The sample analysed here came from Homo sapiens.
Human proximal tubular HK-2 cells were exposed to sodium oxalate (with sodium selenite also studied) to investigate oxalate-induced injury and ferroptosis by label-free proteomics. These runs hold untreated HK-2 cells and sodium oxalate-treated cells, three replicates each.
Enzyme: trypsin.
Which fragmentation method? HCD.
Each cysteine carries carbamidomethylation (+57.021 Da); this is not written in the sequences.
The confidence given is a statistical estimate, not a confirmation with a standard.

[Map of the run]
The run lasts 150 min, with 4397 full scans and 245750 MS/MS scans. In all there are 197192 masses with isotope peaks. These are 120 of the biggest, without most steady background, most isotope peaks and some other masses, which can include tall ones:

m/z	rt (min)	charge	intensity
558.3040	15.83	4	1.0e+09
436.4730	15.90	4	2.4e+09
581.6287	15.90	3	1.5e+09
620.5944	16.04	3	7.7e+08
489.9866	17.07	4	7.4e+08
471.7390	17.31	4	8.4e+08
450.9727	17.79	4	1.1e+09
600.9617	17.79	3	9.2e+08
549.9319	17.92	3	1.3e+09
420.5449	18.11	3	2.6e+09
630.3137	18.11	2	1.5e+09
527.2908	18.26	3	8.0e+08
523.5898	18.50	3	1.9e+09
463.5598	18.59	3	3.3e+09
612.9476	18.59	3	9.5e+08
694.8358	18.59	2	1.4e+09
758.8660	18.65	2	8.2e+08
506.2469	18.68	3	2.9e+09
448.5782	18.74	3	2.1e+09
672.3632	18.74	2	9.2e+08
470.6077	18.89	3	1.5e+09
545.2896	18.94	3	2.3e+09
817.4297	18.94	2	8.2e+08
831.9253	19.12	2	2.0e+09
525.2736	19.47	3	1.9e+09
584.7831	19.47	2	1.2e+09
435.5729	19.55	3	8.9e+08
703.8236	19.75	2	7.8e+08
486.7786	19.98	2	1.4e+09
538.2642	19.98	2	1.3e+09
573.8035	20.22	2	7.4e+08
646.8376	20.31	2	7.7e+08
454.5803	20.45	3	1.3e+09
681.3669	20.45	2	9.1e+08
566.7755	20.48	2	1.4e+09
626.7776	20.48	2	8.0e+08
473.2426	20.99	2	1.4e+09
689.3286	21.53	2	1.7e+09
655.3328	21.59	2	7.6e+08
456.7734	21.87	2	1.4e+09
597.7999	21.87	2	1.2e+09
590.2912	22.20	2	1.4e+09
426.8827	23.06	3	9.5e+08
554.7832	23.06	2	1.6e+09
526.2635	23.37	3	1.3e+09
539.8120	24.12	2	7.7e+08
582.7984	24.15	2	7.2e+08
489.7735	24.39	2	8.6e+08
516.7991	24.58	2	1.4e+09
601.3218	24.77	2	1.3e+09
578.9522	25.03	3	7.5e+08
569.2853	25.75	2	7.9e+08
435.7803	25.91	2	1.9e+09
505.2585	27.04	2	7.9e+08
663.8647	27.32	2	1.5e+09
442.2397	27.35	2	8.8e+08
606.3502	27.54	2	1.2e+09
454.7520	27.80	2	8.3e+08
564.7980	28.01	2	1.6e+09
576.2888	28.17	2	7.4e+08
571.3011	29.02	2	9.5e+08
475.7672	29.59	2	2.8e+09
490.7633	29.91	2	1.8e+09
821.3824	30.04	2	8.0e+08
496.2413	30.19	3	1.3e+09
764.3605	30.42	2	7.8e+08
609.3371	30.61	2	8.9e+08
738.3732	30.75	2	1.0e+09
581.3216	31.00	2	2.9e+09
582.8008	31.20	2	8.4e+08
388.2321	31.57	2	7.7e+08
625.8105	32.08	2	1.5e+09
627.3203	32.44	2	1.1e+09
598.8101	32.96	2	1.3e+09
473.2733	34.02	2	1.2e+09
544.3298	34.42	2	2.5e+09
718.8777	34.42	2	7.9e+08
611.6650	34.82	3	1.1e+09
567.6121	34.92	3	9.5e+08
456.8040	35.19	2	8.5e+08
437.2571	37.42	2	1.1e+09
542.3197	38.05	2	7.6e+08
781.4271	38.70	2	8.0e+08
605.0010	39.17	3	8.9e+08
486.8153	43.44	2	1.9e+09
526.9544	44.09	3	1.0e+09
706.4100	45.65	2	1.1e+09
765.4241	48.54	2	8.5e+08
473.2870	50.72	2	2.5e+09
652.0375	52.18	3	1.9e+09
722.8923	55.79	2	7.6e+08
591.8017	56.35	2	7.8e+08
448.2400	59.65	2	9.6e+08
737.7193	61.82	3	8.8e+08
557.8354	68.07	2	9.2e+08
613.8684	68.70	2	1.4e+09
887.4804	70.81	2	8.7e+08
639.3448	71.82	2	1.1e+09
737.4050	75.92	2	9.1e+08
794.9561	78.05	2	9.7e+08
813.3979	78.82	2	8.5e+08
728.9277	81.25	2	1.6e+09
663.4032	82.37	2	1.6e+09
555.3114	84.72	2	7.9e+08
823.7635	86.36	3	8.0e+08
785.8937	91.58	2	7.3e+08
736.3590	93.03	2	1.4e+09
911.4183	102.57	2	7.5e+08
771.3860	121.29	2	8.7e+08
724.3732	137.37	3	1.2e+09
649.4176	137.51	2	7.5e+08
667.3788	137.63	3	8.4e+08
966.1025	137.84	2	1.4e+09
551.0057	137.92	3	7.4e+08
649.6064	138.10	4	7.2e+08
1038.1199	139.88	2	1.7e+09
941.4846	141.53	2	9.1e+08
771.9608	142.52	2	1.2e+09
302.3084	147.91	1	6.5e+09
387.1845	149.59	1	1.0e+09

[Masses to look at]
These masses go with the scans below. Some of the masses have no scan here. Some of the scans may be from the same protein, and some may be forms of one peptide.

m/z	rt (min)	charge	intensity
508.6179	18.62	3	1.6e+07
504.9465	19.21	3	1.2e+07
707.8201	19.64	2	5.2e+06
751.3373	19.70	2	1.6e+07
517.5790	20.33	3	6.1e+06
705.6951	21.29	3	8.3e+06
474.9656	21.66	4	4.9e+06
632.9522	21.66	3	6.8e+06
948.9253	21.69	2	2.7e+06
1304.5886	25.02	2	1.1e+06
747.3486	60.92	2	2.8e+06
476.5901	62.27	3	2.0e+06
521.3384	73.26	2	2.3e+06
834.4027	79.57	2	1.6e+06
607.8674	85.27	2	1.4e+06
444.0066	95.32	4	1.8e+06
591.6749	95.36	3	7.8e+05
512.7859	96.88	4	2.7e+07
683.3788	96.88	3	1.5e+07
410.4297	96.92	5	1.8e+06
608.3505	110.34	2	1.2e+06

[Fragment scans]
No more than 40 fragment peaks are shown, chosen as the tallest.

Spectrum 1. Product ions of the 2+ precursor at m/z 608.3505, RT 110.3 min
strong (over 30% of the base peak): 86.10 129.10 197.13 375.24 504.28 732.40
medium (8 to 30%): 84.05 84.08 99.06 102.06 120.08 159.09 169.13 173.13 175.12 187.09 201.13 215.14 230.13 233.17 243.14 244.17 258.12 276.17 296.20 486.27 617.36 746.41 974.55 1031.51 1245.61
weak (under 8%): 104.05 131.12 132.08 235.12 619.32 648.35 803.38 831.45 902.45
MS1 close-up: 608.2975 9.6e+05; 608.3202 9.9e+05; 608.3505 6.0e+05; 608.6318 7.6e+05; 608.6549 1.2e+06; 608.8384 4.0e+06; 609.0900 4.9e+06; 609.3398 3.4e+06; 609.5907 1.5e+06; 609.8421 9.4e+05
Peptide call: LQDLVMDILR - 40%
Peaks accounted for: 84.05 [immonium Q-NH3] | 86.10 [immonium L/I] | 104.05 [immonium M] | 175.12 [y1] | 746.41 [y6] | 974.55 [y8]

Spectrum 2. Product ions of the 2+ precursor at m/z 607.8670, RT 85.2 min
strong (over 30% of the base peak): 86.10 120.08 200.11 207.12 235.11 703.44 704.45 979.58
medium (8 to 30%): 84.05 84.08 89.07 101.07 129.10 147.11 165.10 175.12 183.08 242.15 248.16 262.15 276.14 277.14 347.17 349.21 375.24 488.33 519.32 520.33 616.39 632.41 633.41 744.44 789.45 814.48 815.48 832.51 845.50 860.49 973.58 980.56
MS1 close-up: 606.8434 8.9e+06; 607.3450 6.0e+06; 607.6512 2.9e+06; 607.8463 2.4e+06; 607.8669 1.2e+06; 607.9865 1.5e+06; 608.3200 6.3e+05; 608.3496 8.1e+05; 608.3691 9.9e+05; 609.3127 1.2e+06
Peptide call: LQLALDLVSSR - 75%
Peaks accounted for: 84.05 [immonium Q-NH3] | 86.10 [immonium L/I] | 101.07 [immonium Q] | 175.12 [y1] | 242.15 [b2] | 262.15 [y2] | 789.45 [y7] | 860.49 [y8] | 973.58 [y9]

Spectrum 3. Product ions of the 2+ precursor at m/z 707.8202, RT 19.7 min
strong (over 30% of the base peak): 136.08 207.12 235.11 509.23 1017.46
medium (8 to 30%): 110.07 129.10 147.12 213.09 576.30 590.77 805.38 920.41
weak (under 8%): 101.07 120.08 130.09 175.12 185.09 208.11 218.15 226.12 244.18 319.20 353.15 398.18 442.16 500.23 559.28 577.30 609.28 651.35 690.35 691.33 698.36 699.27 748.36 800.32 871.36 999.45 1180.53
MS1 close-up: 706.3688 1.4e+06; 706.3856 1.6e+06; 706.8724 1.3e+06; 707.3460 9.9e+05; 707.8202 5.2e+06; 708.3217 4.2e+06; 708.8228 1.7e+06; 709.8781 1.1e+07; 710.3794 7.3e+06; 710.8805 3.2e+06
Peptide call: SFYPDGGDQETAK - 99%
Peaks accounted for: 101.07 [immonium Q] | 120.08 [immonium F] | 129.10 [y1-H2O] | 130.09 [y1-NH3] | 136.08 [immonium Y] | 147.12 [y1] | 185.09 [PD-CO internal] | 207.12 [a2] | 213.09 [PD internal] | 218.15 [y2] | 235.11 [b2] | 319.20 [y3] | 398.18 [b3] | 442.16 [PDGGD internal] | 500.23 [y10-H2O(2+)] | 509.23 [y10(2+)] | 559.28 [y5-NH3] | 576.30 [y5] | 590.77 [y11(2+)] | 691.33 [y6] | 748.36 [y7] | 805.38 [y8] | 920.41 [y9] | 999.45 [y10-H2O] | 1017.46 [y10] | 1180.53 [y11]

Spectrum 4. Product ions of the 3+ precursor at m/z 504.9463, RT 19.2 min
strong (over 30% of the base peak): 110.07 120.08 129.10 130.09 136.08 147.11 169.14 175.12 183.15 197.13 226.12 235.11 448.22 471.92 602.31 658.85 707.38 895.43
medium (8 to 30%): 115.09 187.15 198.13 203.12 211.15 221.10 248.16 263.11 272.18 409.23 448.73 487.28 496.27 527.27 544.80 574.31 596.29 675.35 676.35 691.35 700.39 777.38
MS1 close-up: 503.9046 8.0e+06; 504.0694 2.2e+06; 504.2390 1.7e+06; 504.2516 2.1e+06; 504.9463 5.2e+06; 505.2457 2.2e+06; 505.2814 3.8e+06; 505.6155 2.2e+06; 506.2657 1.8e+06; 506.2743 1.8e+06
Peptide call: VPLDDSNRPASLTK - 99%
Peaks accounted for: 129.10 [y1-H2O] | 130.09 [y1-NH3] | 147.11 [y1] | 169.14 [a2] | 197.13 [b2] | 248.16 [y2] | 471.92 [y13(3+)] | 487.28 [y9(2+)] | 544.80 [y10(2+)] | 602.31 [y11(2+)] | 658.85 [y12(2+)] | 707.38 [y13(2+)]

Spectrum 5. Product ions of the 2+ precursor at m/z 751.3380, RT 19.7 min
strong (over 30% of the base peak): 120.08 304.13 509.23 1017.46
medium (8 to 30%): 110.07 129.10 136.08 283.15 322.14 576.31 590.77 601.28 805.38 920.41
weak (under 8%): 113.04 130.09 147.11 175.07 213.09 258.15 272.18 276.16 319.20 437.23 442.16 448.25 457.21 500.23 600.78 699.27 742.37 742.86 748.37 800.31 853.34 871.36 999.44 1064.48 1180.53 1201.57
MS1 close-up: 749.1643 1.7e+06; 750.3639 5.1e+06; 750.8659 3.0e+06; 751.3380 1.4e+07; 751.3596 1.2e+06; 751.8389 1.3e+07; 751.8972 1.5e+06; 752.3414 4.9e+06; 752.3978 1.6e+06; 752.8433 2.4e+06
Against scan 3, this peptide measures about 87.04 Da heavier. Recurring here: scan 3's y3, y5, y8, y9, y10, y10(2+), y11 and y11(2+). Shifted by that mass: that scan's b2 to 322.14 (b3 here).
Peptide call: SSFYPDGGDQETAK - 99%
Peaks accounted for: 120.08 [immonium F] | 129.10 [y1-H2O] | 130.09 [y1-NH3] | 136.08 [immonium Y] | 147.11 [y1] | 175.07 [b2] | 213.09 [PD internal] | 304.13 [b3-H2O] | 319.20 [y3] | 322.14 [b3] | 442.16 [PDGGD internal] | 448.25 [y4] | 500.23 [y10-H2O(2+)] | 509.23 [y10(2+)] | 576.31 [y5] | 590.77 [y11(2+)] | 805.38 [y8] | 920.41 [y9] | 999.44 [y10-H2O] | 1017.46 [y10] | 1180.53 [y11]

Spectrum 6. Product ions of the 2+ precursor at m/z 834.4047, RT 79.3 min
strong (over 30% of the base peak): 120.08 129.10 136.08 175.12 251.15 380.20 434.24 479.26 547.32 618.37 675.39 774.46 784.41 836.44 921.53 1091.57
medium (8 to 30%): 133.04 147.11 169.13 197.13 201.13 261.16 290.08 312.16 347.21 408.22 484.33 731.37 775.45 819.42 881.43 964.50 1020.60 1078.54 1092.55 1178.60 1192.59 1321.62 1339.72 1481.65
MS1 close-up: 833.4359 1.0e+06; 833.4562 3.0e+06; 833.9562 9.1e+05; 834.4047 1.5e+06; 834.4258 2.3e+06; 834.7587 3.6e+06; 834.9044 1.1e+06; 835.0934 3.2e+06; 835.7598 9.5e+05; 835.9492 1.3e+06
Peptide call: LSECSPLMNDIFNK - 99%
Peaks accounted for: 120.08 [immonium F] | 129.10 [y1-H2O] | 133.04 [immonium C(cam)] | 147.11 [y1] | 201.13 [b2] | 261.16 [y2] | 312.16 [b3-H2O] | 881.43 [y7] | 1091.57 [y9] | 1178.60 [y10] | 1321.62 [y11-NH3]

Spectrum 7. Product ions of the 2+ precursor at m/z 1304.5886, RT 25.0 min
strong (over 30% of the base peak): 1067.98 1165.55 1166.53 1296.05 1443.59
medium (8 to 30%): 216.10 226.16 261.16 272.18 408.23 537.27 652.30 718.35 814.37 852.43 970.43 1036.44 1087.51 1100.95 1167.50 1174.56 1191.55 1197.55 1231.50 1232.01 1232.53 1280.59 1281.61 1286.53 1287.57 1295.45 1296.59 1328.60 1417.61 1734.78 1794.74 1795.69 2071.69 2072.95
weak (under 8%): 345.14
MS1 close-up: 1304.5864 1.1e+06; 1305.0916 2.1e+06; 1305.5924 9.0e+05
Peptide call: SQEEPKDTFEHDPSESIDEFNK - 99%
Peaks accounted for: 216.10 [b2] | 261.16 [y2] | 345.14 [b3] | 408.23 [y3] | 537.27 [y4] | 652.30 [y5] | 718.35 [PKDTFE internal] | 814.37 [b7] | 852.43 [y7] | 970.43 [b17-NH3(2+)] | 1036.44 [b18(2+)] | 1067.98 [y18(2+)] | 1100.95 [b19(2+)] | 1165.55 [y10] | 1191.55 [b10] | 1231.50 [b21(2+)] | 1280.59 [y11] | 1296.05 [p-NH3(2+)] | 1328.60 [b11] | 1417.61 [y12] | 1443.59 [b12]

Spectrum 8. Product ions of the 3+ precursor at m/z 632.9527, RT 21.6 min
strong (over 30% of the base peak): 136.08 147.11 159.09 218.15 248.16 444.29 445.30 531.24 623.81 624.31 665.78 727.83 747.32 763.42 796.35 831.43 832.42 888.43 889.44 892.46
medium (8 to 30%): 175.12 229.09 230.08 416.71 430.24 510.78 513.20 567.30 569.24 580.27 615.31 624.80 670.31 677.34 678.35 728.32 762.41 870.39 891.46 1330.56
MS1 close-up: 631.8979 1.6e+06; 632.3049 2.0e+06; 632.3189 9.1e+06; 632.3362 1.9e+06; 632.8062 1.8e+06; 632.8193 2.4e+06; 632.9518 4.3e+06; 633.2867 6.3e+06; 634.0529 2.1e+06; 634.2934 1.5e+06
Peptide call: GTFHDDRDDGVDYWAK - 90%
Peaks accounted for: 136.08 [immonium Y] | 147.11 [y1] | 159.09 [immonium W] | 218.15 [y2] | 531.24 [y13(3+)] | 567.30 [y4] | 665.78 [b12(2+)] | 670.31 [y11(2+)] | 727.83 [y12(2+)] | 747.32 [b13(2+)] | 796.35 [y13(2+)] | 1330.56 [b12]

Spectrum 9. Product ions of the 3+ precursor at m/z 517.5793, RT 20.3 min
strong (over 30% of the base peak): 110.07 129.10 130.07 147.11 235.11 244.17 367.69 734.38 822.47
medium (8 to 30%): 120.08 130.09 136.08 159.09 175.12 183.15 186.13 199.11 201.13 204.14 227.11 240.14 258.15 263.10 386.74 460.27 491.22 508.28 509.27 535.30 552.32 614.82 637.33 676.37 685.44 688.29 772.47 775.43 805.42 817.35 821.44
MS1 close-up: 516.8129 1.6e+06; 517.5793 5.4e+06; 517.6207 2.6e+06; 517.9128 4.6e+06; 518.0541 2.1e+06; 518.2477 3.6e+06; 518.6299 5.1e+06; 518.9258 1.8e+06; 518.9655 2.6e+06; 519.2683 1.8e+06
Peptide call: KEEEWDPEYTPK - 90%
Peaks accounted for: 129.10 [y1-H2O] | 130.09 [y1-NH3] | 136.08 [immonium Y] | 147.11 [y1] | 159.09 [immonium W] | 240.14 [b2-H2O] | 244.17 [y2] | 258.15 [b2] | 367.69 [y6(2+)] | 491.22 [PEYT internal] | 508.28 [y4] | 637.33 [y5] | 734.38 [y6] | 817.35 [b6]

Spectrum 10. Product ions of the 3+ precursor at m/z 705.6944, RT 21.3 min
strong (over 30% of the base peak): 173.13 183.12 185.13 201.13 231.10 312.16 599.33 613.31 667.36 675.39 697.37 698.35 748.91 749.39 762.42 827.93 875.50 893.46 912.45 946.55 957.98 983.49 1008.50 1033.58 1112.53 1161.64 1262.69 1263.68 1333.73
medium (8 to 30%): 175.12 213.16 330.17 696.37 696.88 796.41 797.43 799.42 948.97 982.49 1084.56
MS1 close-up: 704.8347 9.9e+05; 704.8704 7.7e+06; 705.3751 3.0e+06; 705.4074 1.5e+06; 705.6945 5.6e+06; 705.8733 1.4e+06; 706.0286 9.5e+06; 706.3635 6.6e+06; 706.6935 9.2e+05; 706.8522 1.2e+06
Peptide call: VTEMGTYATQSALSSSRPTK - 99%
Peaks accounted for: 173.13 [a2] | 183.12 [b2-H2O] | 185.13 [AL internal] | 201.13 [b2] | 231.10 [TE internal] | 312.16 [b3-H2O] | 330.17 [b3] | 667.36 [y13(2+)] | 675.39 [y6] | 748.91 [y14(2+)] | 762.42 [y7] | 799.42 [y15(2+)] | 827.93 [y16(2+)] | 875.50 [y8] | 893.46 [y17(2+)] | 946.55 [y9] | 948.97 [y18-H2O(2+)] | 957.98 [y18(2+)] | 1008.50 [y19(2+)] | 1033.58 [y10] | 1161.64 [y11] | 1262.69 [y12] | 1333.73 [y13]

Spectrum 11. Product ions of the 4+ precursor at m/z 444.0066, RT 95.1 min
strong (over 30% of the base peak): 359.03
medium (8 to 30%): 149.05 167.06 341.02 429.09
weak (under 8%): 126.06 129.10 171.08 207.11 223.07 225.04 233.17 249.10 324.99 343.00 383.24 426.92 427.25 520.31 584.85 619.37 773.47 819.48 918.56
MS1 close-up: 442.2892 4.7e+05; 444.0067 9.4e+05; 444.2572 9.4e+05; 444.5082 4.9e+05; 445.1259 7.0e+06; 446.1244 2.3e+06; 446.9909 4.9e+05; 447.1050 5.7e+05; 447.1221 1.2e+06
Peptide call: ESFIQHIVSLVHHVK - 90%
Peaks accounted for: 129.10 [y1-H2O] | 383.24 [y3] | 520.31 [y4] | 584.85 [y10(2+)] | 619.37 [y5] | 819.48 [y7] | 918.56 [y8]

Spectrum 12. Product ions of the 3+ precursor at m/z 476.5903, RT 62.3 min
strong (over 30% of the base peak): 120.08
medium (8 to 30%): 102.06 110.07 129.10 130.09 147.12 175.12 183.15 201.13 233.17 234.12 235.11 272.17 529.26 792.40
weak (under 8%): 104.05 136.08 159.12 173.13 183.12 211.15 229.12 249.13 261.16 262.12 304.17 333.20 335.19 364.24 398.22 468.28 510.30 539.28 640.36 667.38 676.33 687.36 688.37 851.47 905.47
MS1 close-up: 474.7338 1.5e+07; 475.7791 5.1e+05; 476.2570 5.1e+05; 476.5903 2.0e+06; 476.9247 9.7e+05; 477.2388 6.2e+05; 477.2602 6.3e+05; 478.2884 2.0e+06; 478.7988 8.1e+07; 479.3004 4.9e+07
Peptide call: IPIEGLEFMGHGK - 99%
Peaks accounted for: 102.06 [immonium E] | 104.05 [immonium M] | 110.07 [immonium H] | 120.08 [immonium F] | 129.10 [y1-H2O] | 130.09 [y1-NH3] | 147.12 [y1] | 183.15 [a2] | 211.15 [b2] | 398.22 [y4] | 510.30 [b5] | 529.26 [y5] | 676.33 [y6]

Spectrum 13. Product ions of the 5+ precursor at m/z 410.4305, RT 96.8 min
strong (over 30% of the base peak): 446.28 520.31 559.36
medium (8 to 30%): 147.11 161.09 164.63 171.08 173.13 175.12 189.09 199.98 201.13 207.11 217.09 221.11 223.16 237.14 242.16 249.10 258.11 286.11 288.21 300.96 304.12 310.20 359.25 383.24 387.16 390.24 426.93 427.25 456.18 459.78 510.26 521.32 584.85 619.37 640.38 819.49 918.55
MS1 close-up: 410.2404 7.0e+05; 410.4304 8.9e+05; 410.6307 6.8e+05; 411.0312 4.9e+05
Relative to scan 11, the neutral mass is about 275.12 Da heavier. The peaks in common include that scan's y3, y4, y5, y7, y8 and y10(2+).
Peptide call: STSESFIQHIVSLVHHVK - 90%
Peaks accounted for: 147.11 [y1] | 161.09 [a2] | 171.08 [b2-H2O] | 189.09 [b2] | 258.11 [b3-H2O] | 383.24 [y3] | 387.16 [b4-H2O] | 390.24 [y10(3+)] | 459.78 [y8(2+)] | 520.31 [y4] | 584.85 [y10(2+)] | 619.37 [y5] | 640.38 [y11-NH3(2+)] | 819.49 [y7] | 918.55 [y8]

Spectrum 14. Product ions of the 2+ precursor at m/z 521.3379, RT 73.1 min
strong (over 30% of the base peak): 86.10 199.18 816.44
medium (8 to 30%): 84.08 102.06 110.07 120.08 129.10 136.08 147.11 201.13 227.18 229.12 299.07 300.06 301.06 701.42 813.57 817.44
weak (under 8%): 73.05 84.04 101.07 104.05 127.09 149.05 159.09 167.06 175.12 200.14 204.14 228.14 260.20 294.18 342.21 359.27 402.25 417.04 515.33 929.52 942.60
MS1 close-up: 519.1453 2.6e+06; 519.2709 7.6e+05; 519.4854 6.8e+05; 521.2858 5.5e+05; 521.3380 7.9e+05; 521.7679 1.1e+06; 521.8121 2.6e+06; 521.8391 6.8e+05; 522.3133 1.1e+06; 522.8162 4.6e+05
Peptide call: VEELVIVLK - 85%
Peaks accounted for: 84.04 [immonium E-H2O] | 84.08 [immonium K-NH3] | 86.10 [immonium L/I] | 102.06 [immonium E] | 129.10 [y1-H2O] | 147.11 [y1] | 201.13 [a2] | 229.12 [b2] | 260.20 [y2] | 359.27 [y3] | 942.60 [y8]

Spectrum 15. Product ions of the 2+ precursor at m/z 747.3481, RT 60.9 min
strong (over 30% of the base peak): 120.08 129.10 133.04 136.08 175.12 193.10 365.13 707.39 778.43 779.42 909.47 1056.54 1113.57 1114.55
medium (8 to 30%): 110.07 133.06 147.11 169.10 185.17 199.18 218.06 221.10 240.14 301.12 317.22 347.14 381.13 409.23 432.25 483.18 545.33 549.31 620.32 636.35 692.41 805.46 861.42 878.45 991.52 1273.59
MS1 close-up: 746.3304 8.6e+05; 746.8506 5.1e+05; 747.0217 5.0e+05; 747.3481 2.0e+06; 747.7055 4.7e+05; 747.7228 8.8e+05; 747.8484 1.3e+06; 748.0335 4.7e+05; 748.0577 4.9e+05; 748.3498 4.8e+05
Peptide call: GYCGFMAANLYAR - 99%
Peaks accounted for: 120.08 [immonium F] | 133.04 [immonium C(cam)] | 136.08 [immonium Y] | 175.12 [y1] | 193.10 [a2] | 218.06 [CG internal] | 221.10 [b2] | 365.13 [CGF internal] | 381.13 [b3] | 409.23 [y3] | 636.35 [y5] | 707.39 [y6] | 778.43 [y7] | 909.47 [y8] | 1056.54 [y9] | 1113.57 [y10] | 1273.59 [y11]

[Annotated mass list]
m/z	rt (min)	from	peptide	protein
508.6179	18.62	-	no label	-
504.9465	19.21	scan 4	VPLDDSNRPASLTK	BCLAF1
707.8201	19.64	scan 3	SFYPDGGDQETAK	BCLAF1
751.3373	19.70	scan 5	SSFYPDGGDQETAK	BCLAF1
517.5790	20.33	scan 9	KEEEWDPEYTPK	BCLAF1
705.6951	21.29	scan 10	VTEMGTYATQSALSSSRPTK	COPB1
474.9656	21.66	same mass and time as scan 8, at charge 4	GTFHDDRDDGVDYWAK	a variant or close relative of BCLAF1
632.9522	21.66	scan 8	GTFHDDRDDGVDYWAK	a variant or close relative of BCLAF1
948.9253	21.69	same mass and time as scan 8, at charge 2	GTFHDDRDDGVDYWAK	a variant or close relative of BCLAF1
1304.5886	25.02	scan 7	SQEEPKDTFEHDPSESIDEFNK	BCLAF1
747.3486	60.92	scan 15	GYCGFMAANLYAR	COPB1
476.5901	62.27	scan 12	IPIEGLEFMGHGK	TRIAP1
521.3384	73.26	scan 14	VEELVIVLK	COPB1
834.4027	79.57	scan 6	LSECSPLMNDIFNK	COPB1
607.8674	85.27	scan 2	LQLALDLVSSR (uncertain)	COPB1, if the peptide is right
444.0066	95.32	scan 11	ESFIQHIVSLVHHVK	BCLAF1
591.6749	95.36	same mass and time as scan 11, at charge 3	ESFIQHIVSLVHHVK	BCLAF1
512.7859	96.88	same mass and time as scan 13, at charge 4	STSESFIQHIVSLVHHVK	BCLAF1
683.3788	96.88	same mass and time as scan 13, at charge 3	STSESFIQHIVSLVHHVK	BCLAF1
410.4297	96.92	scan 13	STSESFIQHIVSLVHHVK	BCLAF1
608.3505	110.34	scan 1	LQDLVMDILR (only a guess)	COPB1, if the peptide is right

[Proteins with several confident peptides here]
- Scans 3, 4, 5, 7, 8, 9, 11 and 13: 8 peptides of Bcl-2-associated transcription factor 1 (BCLAF1, Q9NYF8) or of its close relatives.
- Scans 6, 10, 14 and 15: 4 peptides of Coatomer subunit beta (COPB1, P53618). These scans cover residues 353-361, 515-534, 620-633 and 886-898 of its 953 residues. Scans 1 and 2 may belong here too.